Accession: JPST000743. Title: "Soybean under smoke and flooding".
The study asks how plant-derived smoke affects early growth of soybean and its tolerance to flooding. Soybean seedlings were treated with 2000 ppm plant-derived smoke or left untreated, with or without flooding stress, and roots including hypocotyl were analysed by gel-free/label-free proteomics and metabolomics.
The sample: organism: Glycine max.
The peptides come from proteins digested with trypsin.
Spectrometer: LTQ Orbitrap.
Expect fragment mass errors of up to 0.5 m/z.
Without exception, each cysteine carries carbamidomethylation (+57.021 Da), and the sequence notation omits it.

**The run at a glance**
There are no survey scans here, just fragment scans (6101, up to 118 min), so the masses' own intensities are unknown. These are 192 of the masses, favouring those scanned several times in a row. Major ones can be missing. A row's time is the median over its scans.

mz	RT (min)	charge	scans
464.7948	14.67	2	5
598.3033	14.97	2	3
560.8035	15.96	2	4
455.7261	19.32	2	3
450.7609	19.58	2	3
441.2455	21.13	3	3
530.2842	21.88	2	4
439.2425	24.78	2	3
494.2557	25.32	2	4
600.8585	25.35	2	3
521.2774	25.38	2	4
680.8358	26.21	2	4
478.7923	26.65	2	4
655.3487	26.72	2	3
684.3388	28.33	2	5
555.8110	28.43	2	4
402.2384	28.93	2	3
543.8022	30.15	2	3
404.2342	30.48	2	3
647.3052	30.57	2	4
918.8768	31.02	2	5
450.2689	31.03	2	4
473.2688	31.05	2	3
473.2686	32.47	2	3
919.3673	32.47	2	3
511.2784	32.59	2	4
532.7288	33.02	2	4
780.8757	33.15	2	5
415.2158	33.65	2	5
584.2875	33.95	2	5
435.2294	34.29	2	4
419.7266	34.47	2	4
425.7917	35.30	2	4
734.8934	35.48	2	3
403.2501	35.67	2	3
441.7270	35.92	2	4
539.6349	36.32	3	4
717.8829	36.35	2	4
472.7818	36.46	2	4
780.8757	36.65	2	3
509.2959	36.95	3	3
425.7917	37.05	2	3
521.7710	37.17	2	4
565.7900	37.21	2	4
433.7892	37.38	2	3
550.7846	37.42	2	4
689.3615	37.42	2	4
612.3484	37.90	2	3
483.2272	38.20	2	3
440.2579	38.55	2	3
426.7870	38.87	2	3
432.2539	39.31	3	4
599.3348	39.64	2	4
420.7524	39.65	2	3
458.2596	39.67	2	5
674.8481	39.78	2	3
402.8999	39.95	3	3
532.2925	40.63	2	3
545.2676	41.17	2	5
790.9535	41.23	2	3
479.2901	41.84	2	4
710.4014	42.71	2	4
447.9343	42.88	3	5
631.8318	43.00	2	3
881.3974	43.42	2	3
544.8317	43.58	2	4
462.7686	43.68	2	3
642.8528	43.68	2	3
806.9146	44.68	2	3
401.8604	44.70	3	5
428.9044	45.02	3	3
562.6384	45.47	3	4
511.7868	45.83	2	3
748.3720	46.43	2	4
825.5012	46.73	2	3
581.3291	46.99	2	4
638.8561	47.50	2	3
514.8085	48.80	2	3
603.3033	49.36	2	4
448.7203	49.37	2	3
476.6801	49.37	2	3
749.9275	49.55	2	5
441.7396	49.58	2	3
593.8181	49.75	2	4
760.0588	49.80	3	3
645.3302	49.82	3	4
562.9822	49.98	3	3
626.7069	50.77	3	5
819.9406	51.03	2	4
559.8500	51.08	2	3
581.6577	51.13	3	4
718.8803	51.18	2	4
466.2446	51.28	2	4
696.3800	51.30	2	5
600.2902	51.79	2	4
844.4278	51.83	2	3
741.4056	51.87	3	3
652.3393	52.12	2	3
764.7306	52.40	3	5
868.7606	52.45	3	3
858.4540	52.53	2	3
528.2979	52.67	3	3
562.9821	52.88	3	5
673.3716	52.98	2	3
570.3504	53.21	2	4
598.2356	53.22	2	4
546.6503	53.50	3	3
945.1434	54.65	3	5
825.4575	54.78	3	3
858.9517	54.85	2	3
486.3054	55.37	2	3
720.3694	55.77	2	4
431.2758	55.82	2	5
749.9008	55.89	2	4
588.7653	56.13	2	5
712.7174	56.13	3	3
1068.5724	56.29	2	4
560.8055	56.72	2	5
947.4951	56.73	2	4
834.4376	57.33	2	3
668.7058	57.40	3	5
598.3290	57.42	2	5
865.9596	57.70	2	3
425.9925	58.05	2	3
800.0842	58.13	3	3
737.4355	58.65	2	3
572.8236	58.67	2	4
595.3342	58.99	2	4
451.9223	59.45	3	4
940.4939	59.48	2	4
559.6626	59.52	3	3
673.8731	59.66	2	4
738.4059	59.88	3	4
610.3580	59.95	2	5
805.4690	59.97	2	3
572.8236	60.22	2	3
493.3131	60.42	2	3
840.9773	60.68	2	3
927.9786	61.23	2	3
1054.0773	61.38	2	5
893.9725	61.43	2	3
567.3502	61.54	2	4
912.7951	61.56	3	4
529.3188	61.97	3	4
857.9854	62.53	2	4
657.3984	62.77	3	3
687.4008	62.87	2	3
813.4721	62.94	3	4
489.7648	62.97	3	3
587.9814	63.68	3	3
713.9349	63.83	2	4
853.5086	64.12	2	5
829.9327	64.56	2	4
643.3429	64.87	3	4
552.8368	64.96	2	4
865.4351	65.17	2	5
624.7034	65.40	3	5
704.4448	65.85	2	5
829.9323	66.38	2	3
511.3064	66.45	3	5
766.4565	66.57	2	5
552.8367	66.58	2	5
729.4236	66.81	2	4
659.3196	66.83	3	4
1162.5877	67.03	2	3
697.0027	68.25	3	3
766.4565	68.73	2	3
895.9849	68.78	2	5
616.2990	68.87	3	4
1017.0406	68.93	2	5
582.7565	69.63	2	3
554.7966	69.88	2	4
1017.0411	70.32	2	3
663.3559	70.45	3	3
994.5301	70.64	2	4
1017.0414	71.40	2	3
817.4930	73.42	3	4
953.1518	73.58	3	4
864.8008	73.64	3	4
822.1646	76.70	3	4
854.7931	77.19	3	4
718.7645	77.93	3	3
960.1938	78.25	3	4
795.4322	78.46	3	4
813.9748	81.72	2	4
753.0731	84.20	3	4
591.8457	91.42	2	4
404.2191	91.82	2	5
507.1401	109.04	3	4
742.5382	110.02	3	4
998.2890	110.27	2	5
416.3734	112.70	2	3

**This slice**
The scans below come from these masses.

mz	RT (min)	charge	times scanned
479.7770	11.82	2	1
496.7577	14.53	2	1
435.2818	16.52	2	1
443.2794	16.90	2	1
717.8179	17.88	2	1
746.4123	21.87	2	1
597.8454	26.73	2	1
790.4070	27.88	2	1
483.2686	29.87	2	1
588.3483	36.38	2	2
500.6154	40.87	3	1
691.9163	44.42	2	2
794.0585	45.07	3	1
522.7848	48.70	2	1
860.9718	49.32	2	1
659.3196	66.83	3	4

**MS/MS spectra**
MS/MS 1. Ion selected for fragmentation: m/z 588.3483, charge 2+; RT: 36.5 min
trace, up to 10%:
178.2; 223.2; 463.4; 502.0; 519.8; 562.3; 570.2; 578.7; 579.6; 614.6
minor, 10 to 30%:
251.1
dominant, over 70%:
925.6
Ranked matches:
  HLPTLPTLGAR, tentative
  HIPTLPTLGAR, tentative
Peaks accounted for under the best match:
223.2 → a2
251.1 → b2
519.8 → y10²⁺
562.3 → b5
614.6 → y6
925.6 → y9

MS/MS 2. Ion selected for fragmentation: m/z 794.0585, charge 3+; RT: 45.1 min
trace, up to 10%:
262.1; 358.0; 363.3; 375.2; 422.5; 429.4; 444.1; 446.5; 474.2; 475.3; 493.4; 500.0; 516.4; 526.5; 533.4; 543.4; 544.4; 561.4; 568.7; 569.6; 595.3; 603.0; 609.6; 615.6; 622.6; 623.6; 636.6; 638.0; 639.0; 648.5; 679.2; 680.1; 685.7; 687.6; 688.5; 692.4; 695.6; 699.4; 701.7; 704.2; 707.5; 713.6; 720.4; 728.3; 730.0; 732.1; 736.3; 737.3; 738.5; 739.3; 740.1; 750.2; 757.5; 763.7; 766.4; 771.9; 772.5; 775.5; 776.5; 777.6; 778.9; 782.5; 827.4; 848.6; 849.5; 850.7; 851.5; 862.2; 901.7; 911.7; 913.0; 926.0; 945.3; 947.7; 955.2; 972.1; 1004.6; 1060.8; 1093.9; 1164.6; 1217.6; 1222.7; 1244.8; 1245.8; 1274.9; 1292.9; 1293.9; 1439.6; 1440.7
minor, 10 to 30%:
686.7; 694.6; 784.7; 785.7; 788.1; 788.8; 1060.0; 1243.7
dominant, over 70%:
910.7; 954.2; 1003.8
Ranked matches:
  FNIVSPGADQTIYFPHTETSR, confident
Peaks accounted for:
375.2 → b3
474.2 → b4 or y4-H2O
543.4 → b5-H2O
544.4 → b5-NH3
561.4 → b5
707.5 → y19³⁺
788.1 → parent-H2O³⁺
862.2 → y15²⁺
910.7 → y16²⁺
954.2 → y17²⁺
1003.8 → y18²⁺
1060.0 → b19²⁺ or y19²⁺
1243.7 → b12
1244.8 → b12 13C

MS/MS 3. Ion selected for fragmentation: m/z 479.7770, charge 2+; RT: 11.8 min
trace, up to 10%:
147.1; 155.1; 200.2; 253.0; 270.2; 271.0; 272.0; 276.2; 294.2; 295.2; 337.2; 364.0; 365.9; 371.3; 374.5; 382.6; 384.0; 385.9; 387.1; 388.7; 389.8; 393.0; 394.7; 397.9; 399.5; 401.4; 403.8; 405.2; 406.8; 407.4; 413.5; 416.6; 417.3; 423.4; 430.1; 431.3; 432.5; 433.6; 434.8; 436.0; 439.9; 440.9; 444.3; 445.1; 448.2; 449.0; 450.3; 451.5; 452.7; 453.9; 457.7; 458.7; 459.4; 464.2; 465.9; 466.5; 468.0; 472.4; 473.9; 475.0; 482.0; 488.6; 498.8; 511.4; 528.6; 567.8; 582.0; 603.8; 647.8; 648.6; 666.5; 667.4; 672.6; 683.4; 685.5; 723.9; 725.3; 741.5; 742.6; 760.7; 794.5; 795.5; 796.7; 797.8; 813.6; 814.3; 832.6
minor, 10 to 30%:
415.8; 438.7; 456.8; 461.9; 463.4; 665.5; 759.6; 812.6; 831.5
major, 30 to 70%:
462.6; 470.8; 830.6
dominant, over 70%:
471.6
Ranked matches:
  KASLQHFK, confident
Peaks accounted for:
270.2 → b3-NH3
294.2 → y2
415.8 → y7²⁺
431.3 → y3
470.8 → parent-H2O²⁺
511.4 → b5-NH3
665.5 → b6
666.5 → b6 13C
672.6 → y5
759.6 → y6
760.7 → y6 13C
812.6 → b7
830.6 → y7
831.5 → y7 13C

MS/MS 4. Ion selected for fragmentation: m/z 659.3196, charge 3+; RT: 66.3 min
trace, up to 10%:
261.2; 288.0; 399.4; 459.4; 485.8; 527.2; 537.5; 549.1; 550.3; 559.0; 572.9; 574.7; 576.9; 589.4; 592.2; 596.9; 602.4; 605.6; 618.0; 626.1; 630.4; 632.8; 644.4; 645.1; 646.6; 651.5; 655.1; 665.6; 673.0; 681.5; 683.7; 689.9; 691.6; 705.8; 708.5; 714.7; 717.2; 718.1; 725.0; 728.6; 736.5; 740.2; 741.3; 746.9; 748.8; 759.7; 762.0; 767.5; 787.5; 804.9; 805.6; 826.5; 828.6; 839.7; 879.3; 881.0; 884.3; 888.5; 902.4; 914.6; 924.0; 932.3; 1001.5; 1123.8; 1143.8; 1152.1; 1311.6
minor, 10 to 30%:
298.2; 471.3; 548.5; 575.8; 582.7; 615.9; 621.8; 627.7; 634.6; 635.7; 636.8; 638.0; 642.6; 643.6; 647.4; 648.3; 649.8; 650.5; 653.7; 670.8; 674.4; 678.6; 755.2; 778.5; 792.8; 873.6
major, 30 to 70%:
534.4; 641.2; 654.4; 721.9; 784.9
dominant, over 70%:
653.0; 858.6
Ranked matches:
  LFM[+15.9949]LDYHDVFMPYIR, fairly confident
  LFMLDYHDVFM[+15.9949]PYIR, doubtful
Peaks accounted for under the best match:
261.2 → b2
548.5 → y4
572.9 → y13³⁺
575.8 → b9²⁺
589.4 → y9²⁺
621.8 → y14³⁺
649.8 → b10²⁺
653.7 → parent-H2O³⁺
670.8 → y10²⁺
714.7 → b11²⁺
784.9 → y12²⁺
826.5 → y6
858.6 → y13²⁺

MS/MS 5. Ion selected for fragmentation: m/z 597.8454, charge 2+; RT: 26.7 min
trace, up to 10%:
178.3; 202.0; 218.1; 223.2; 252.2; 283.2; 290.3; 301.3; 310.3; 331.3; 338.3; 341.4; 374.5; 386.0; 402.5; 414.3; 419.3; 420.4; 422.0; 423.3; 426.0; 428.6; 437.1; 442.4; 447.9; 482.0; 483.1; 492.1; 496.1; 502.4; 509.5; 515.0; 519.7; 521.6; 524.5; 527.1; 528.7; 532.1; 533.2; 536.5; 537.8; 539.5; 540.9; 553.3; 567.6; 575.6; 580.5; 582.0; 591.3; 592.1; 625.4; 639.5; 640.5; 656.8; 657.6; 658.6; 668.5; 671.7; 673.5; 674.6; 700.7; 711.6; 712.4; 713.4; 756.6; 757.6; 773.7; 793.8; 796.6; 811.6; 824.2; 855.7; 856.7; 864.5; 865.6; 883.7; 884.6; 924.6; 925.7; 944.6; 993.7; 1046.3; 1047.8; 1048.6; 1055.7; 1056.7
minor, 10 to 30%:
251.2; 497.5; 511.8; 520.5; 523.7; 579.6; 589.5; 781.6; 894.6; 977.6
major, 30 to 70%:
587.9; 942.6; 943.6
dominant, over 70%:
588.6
Ranked matches:
  NSVLLEHAIAK, confident
Peaks accounted for:
283.2 → b3-H2O
301.3 → b3
331.3 → y3
414.3 → b4
497.5 → y9²⁺
509.5 → b5-H2O
539.5 → y5
588.6 → parent-H2O²⁺
639.5 → b6-NH3
668.5 → y6
781.6 → y7
864.5 → b8
865.6 → b8 13C
894.6 → y8
977.6 → b9
993.7 → y9
1048.6 → b10

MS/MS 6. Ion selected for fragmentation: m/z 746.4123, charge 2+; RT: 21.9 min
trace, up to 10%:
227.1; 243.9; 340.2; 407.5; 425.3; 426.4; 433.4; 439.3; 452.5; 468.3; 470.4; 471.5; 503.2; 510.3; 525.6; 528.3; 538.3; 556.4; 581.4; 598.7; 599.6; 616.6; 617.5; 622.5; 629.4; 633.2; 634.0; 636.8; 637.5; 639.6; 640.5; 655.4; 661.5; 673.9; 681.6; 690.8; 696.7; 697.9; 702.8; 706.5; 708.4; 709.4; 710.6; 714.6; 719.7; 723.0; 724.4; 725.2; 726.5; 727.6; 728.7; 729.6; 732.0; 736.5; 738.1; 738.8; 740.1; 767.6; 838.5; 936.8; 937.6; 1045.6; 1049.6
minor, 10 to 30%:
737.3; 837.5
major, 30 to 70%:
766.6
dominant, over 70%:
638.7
Ranked matches:
  SEPELVAPAKPTPR, confident
Peaks accounted for:
470.4 → y4
471.5 → y4 13C
525.6 → y10²⁺
538.3 → b5-H2O
556.4 → b5
637.5 → b6-H2O
638.7 → y12²⁺
655.4 → b6
708.4 → b7-H2O
709.4 → b7-H2O 13C
726.5 → b7
737.3 → parent-H2O²⁺
766.6 → y7
767.6 → y7 13C
837.5 → y8
838.5 → y8 13C
936.8 → y9
937.6 → y9 13C
1049.6 → y10

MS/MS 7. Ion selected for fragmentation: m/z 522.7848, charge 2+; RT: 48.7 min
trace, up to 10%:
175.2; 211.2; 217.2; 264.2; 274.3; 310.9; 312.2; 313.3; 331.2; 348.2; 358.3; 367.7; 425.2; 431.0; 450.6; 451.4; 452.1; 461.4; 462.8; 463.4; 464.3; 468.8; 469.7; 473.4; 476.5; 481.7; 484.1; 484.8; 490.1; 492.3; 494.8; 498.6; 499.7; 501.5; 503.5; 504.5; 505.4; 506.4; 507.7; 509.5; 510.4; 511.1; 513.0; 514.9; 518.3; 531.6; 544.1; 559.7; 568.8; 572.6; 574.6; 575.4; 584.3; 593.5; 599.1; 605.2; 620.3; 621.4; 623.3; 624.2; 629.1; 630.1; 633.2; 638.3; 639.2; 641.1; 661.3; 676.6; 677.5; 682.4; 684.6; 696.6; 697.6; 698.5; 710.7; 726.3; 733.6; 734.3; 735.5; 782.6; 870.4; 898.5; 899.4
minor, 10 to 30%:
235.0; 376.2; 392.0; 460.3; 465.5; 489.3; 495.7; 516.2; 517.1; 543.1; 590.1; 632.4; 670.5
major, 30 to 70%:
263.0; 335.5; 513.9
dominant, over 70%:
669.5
Ranked matches:
  DFLPFLHR, confident
Peaks accounted for:
175.2 → y1
235.0 → a2
263.0 → b2
312.2 → y2
335.5 → y5²⁺
358.3 → b3-H2O
376.2 → b3
392.0 → y6²⁺
425.2 → y3
465.5 → y7²⁺
473.4 → b4
513.9 → parent-H2O²⁺
620.3 → b5
621.4 → b5 13C
669.5 → y5
670.5 → y5 13C
733.6 → b6
782.6 → y6
870.4 → b7

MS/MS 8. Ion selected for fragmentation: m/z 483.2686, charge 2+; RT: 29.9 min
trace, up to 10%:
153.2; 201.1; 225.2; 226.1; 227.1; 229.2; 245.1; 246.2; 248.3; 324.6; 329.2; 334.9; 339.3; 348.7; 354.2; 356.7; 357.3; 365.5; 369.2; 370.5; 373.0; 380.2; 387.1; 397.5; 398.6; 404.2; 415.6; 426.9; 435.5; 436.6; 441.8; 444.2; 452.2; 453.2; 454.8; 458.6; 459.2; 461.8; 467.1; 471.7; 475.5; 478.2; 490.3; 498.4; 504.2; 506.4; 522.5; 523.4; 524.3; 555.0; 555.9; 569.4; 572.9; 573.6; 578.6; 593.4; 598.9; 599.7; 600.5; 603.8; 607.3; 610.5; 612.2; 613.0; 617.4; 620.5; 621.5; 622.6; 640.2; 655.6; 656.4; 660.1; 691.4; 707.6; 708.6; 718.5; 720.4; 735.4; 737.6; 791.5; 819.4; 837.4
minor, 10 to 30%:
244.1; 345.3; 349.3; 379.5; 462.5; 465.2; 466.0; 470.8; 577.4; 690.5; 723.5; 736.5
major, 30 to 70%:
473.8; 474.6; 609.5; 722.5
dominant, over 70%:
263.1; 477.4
Ranked matches:
  DQLFITTK, confident
Peaks accounted for:
226.1 → b2-H2O
244.1 → b2
248.3 → y2
339.3 → b3-H2O
349.3 → y3
357.3 → b3
462.5 → y4
474.6 → parent-H2O²⁺
504.2 → b4
609.5 → y5
610.5 → y5 13C
617.4 → b5
690.5 → a6
718.5 → b6
722.5 → y6
723.5 → y6 13C

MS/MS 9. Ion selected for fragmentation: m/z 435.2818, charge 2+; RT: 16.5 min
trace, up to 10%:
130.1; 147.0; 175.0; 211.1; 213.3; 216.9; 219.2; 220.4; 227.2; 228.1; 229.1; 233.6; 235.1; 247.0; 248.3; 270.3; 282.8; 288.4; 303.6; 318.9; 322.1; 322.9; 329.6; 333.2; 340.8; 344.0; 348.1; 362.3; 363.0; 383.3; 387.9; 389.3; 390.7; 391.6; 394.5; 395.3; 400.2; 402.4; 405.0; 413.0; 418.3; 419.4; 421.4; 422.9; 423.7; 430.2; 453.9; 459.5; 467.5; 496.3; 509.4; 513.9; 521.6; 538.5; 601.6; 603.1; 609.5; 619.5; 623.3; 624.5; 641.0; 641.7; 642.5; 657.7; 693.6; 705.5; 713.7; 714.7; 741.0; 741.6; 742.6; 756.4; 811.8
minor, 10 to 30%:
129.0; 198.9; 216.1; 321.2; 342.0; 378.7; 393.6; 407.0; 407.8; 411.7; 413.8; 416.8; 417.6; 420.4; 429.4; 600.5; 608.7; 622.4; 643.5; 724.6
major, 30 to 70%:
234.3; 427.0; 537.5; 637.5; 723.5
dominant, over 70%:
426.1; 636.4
Ranked matches:
  RLPAVVSK, confident
Peaks accounted for:
216.1 → y2-H2O
234.3 → y2
270.3 → b2
333.2 → y3
420.4 → b4-H2O
426.1 → parent-H2O²⁺
537.5 → b5
538.5 → b5 13C
600.5 → y6
601.6 → y6 13C
619.5 → b6-NH3
636.4 → b6
637.5 → b6 13C
705.5 → b7-H2O
723.5 → b7
724.6 → b7 13C

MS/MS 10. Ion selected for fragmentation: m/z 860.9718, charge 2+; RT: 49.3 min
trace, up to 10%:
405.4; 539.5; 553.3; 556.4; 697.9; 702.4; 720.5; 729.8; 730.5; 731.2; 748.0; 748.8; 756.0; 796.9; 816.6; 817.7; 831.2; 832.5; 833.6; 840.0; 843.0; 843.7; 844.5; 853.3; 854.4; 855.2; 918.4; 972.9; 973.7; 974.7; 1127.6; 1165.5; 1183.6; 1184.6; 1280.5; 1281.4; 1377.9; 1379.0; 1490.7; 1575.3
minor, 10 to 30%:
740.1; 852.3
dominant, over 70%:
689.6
Ranked matches:
  EITPPPIPEDLSTAIK, fairly confident
Peaks accounted for:
689.6 → y13²⁺
740.1 → y14²⁺
852.3 → parent-H2O²⁺
973.7 → y9
1165.5 → y11-H2O
1183.6 → y11

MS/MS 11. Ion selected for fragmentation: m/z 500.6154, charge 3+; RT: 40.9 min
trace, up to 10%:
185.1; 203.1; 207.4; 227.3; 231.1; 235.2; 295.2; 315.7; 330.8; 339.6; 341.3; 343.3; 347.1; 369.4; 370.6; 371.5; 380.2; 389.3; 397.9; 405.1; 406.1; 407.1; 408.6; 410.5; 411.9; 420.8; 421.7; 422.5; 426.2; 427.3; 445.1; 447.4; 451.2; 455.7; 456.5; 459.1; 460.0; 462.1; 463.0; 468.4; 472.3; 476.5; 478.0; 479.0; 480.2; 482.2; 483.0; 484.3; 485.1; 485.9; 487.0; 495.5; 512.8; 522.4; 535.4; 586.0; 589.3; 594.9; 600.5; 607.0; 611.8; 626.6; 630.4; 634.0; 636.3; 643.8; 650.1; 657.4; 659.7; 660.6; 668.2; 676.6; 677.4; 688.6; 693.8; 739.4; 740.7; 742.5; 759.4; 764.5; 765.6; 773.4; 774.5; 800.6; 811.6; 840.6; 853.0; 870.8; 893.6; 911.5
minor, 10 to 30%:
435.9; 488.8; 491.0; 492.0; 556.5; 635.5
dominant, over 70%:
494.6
Ranked matches:
  DDGTLKPLAIELSK, fairly confident
  LQRDEVVAQWKK, doubtful
Peaks accounted for under the best match:
231.1 → b2
389.3 → b4
435.9 → y8²⁺
476.5 → y4
491.0 → y9-H2O²⁺
494.6 → parent-H2O³⁺
556.5 → y10²⁺
589.3 → y5
607.0 → y11²⁺
630.4 → b6
635.5 → y12²⁺
660.6 → y6

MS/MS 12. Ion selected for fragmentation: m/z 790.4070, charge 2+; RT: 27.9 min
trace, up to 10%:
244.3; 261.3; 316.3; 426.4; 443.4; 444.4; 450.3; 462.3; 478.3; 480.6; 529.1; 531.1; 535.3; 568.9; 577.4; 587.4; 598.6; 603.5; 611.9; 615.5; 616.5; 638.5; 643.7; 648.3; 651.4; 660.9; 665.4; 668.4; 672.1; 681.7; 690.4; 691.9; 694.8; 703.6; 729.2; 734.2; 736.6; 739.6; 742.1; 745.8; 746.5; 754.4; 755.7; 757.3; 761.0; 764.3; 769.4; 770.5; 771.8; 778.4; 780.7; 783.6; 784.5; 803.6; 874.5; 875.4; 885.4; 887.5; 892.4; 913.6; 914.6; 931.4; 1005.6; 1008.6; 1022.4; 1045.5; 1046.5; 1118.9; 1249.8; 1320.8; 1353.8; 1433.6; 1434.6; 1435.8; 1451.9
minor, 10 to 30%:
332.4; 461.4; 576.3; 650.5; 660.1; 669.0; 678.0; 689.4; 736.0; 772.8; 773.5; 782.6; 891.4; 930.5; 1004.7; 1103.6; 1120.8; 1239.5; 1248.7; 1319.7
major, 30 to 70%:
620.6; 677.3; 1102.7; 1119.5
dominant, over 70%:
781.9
Ranked matches:
  LLNHGDQILDEANK, confident
Peaks accounted for:
244.3 → y2-NH3
261.3 → y2
332.4 → y3
450.3 → a4
461.4 → y4 or b4-NH3
478.3 → b4
535.3 → b5
576.3 → y5
577.4 → y5 13C
620.6 → y11²⁺
650.5 → b6
651.4 → b6 13C
677.3 → y12²⁺
689.4 → y6
690.4 → y6 13C
778.4 → b7
781.9 → parent-H2O²⁺
784.5 → y7-H2O
874.5 → b8-NH3
891.4 → b8
892.4 → b8 13C
913.6 → y8-NH3
914.6 → y8-NH3 13C
930.5 → y8
931.4 → y8 13C
1004.7 → b9
1005.6 → b9 13C
1045.5 → y9
1046.5 → y9 13C
1102.7 → y10
1103.6 → y10 13C
1119.5 → b10
1239.5 → y11
1248.7 → b11
1249.8 → b11 13C
1319.7 → b12
1320.8 → b12 13C
1353.8 → y12

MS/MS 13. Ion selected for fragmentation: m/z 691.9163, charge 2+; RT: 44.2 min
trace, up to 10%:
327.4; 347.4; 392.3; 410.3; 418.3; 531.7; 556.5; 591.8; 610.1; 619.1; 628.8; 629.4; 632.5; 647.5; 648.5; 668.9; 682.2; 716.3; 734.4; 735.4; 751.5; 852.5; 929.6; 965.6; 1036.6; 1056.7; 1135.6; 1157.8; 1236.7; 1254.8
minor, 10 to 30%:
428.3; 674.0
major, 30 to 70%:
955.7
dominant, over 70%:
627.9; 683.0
Ranked matches:
  GAPTTPLITIAVTK, confident
Peaks accounted for:
347.4 → y3
410.3 → b5-H2O
418.3 → y4
428.3 → b5
627.9 → y12²⁺
632.5 → y6
683.0 → parent-H2O²⁺
734.4 → b8-NH3
735.4 → b8-NH3 13C
751.5 → b8
955.7 → y9
965.6 → b10
1036.6 → b11
1056.7 → y10

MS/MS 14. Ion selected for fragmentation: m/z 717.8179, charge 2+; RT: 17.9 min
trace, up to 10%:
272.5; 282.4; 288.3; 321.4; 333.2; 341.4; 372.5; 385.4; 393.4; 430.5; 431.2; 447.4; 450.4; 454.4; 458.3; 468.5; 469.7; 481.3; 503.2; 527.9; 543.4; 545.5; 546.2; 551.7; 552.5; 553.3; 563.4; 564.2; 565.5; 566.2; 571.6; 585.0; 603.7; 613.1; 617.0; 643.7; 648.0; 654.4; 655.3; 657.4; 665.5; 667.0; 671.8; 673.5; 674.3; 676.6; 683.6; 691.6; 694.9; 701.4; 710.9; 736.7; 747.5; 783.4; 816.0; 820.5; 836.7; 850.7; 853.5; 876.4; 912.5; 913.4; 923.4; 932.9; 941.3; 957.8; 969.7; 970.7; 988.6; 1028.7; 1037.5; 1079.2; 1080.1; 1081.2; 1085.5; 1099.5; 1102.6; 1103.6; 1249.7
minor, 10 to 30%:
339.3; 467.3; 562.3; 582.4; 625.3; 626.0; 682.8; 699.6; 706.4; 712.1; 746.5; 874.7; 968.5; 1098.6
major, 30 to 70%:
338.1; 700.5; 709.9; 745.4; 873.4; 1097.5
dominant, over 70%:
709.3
Ranked matches:
  ANFNDKYDEYR, confident
Peaks accounted for:
333.2 → b3
338.1 → y2
447.4 → b4
467.3 → y3
468.5 → y3 13C
562.3 → b5
563.4 → b5 13C
582.4 → y4
625.3 → y9²⁺
709.3 → parent-H2O²⁺
745.4 → y5
746.5 → y5 13C
853.5 → b7
873.4 → y6
968.5 → b8
969.7 → b8 13C
988.6 → y7
1085.5 → y8-NH3
1097.5 → b9
1098.6 → b9 13C
1102.6 → y8
1103.6 → y8 13C
1249.7 → y9

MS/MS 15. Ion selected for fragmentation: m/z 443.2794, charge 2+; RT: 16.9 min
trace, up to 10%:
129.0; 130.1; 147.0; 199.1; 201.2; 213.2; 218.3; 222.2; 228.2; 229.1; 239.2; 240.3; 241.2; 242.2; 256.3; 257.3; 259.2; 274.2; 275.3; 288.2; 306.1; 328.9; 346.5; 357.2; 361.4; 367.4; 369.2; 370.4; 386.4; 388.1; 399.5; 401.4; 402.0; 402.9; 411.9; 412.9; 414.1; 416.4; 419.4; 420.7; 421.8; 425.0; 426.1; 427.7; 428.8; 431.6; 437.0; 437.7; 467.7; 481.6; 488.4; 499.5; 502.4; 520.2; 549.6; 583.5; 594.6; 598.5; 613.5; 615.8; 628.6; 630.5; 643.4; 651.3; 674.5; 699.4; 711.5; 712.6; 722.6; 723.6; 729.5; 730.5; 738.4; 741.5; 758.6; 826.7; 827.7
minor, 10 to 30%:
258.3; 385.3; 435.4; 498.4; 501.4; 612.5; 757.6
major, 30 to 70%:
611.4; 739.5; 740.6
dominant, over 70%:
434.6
Ranked matches:
  RVELLQK, confident
Peaks accounted for:
147.0 → y1
239.2 → b2-NH3
257.3 → y2-H2O
258.3 → y2-NH3
367.4 → b3-H2O
385.3 → b3
386.4 → b3 13C
434.6 → parent-H2O²⁺
498.4 → b4
499.5 → b4 13C
501.4 → y4
502.4 → y4 13C
583.5 → a5
611.4 → b5
612.5 → b5 13C
722.6 → b6-NH3
723.6 → b6-NH3 13C
729.5 → y6
730.5 → y6 13C
739.5 → b6
740.6 → b6 13C

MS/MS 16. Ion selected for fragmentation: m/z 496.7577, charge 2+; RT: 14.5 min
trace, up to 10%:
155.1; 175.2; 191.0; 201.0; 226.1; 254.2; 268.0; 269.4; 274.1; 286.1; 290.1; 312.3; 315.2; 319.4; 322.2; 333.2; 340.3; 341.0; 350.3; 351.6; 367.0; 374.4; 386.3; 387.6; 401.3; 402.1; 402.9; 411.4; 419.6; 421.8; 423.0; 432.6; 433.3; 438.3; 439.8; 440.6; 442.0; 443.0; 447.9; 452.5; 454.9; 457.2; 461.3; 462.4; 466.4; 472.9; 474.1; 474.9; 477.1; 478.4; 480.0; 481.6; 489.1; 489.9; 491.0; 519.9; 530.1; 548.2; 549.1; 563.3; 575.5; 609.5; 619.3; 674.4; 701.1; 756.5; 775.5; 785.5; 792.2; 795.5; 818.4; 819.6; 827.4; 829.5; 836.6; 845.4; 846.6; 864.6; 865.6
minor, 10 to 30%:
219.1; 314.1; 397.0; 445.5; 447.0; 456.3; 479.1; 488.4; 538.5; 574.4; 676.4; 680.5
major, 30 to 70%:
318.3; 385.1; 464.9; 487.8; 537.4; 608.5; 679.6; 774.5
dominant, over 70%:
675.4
Ranked matches:
  M[+15.9949]AVTEANLK, confident
Peaks accounted for:
219.1 → b2
318.3 → b3
374.4 → y3
401.3 → b4-H2O
445.5 → y4
487.8 → parent-H2O²⁺
574.4 → y5
575.5 → y5 13C
619.3 → b6
675.4 → y6
676.4 → y6 13C
774.5 → y7
775.5 → y7 13C
829.5 → b8-NH3

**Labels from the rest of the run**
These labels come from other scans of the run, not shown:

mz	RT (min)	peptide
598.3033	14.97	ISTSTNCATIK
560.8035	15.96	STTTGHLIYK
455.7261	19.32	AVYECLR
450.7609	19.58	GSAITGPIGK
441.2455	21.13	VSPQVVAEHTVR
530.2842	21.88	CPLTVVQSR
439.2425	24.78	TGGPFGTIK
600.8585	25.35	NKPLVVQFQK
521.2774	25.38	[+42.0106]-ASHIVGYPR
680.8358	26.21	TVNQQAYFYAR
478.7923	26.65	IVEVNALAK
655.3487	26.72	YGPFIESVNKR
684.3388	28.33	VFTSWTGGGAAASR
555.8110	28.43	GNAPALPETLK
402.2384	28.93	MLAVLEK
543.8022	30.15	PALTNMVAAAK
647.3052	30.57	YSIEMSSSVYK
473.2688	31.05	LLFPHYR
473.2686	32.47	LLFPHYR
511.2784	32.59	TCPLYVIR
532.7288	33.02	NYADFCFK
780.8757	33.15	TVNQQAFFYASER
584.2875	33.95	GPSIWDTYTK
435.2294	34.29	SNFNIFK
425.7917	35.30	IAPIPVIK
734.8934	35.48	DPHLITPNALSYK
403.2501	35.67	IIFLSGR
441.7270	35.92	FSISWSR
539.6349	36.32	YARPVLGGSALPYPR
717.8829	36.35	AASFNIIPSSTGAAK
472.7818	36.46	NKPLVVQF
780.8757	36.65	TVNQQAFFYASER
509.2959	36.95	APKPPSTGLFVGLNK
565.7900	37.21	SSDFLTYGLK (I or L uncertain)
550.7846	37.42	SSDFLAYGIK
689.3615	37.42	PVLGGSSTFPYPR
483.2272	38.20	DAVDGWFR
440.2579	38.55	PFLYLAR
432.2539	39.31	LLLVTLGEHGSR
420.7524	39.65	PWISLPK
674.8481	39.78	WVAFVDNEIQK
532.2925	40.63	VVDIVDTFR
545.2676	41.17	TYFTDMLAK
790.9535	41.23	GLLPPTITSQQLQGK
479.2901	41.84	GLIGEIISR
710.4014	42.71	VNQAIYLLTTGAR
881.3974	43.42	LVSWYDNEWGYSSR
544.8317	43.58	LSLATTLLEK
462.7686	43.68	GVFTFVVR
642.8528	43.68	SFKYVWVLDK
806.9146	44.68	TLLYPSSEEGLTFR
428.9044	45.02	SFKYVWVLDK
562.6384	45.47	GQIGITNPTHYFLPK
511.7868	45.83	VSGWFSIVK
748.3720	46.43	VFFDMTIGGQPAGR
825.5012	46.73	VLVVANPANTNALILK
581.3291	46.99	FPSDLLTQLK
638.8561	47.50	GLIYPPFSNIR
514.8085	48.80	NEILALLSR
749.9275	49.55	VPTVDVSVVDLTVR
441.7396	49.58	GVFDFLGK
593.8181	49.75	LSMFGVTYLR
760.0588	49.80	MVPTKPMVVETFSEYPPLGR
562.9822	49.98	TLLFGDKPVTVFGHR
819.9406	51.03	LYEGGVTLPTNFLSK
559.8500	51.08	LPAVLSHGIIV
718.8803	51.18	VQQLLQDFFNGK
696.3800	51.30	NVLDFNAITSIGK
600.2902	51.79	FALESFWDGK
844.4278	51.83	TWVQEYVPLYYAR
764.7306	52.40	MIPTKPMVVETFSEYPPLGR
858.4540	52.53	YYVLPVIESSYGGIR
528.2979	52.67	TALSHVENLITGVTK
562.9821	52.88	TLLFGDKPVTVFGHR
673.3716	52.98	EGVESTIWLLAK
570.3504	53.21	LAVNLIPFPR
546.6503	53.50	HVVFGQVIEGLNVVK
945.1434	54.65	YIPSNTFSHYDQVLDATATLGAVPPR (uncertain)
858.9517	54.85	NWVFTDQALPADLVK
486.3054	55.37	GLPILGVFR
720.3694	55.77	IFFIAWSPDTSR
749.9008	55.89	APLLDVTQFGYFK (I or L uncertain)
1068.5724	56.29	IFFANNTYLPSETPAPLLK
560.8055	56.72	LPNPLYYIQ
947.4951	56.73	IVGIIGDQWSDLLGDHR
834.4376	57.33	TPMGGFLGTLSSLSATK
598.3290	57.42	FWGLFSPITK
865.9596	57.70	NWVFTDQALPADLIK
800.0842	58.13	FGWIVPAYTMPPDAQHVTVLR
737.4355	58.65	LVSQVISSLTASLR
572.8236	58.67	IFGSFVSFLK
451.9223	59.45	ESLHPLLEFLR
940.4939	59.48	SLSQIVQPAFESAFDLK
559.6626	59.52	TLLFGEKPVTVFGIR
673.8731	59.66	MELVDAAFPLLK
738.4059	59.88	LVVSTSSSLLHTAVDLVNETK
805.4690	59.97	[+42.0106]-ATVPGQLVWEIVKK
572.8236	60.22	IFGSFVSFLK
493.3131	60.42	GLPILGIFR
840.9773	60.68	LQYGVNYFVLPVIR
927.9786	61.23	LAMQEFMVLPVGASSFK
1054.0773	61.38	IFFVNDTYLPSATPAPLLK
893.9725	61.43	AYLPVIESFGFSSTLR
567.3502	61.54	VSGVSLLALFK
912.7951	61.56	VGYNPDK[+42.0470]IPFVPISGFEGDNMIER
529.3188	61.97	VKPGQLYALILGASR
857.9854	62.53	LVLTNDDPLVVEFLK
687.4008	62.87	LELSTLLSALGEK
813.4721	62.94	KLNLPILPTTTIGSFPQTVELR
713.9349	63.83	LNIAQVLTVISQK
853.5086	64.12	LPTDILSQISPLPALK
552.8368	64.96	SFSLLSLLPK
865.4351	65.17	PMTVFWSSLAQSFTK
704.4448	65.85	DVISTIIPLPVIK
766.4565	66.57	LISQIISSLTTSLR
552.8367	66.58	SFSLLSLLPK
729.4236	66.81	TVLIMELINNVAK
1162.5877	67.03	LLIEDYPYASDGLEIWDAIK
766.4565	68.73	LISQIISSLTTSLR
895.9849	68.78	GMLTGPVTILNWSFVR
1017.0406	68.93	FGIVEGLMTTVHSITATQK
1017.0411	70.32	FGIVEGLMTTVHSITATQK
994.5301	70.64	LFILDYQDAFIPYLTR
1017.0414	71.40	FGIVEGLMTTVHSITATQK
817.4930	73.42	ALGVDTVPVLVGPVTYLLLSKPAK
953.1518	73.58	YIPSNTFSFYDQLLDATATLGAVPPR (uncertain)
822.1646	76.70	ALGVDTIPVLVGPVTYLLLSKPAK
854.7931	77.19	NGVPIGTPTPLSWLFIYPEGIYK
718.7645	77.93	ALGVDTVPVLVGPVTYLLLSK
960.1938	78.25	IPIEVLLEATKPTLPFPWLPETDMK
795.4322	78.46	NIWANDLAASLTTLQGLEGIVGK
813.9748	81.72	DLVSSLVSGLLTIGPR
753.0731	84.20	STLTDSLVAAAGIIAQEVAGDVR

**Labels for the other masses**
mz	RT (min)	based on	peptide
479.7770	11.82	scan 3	KASLQHFK
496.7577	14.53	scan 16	M[+15.9949]AVTEANLK
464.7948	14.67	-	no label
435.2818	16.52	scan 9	RLPAVVSK
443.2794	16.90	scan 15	RVELLQK
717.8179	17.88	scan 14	ANFNDKYDEYR
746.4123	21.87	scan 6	SEPELVAPAKPTPR
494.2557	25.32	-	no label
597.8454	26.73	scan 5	NSVLLEHAIAK
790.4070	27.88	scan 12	LLNHGDQILDEANK
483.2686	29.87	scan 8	DQLFITTK
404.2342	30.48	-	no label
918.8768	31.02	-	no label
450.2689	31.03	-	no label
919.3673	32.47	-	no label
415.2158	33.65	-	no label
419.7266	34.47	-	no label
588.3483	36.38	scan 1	HLPTLPTLGAR (I or L uncertain)
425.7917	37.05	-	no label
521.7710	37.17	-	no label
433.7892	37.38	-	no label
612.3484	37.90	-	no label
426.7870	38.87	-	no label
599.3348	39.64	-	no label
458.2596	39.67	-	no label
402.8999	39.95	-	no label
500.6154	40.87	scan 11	DDGTLKPLAIELSK
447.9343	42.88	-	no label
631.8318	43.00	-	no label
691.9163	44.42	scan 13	GAPTTPLITIAVTK
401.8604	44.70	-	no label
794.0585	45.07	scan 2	FNIVSPGADQTIYFPHTETSR
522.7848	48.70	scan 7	DFLPFLHR
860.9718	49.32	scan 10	EITPPPIPEDLSTAIK
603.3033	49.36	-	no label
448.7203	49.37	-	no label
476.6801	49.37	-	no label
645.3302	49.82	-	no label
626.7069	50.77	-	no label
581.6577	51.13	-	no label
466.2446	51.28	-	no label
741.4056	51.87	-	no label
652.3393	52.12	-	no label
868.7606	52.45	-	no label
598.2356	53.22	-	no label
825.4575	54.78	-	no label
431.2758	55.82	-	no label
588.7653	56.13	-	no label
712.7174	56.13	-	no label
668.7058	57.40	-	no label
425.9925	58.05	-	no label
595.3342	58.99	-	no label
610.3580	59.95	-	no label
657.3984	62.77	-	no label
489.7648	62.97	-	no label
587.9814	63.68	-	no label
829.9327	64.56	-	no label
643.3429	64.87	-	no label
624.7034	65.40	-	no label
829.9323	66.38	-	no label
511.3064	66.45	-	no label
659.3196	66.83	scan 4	LFM[+15.9949]LDYHDVFMPYIR (site uncertain)
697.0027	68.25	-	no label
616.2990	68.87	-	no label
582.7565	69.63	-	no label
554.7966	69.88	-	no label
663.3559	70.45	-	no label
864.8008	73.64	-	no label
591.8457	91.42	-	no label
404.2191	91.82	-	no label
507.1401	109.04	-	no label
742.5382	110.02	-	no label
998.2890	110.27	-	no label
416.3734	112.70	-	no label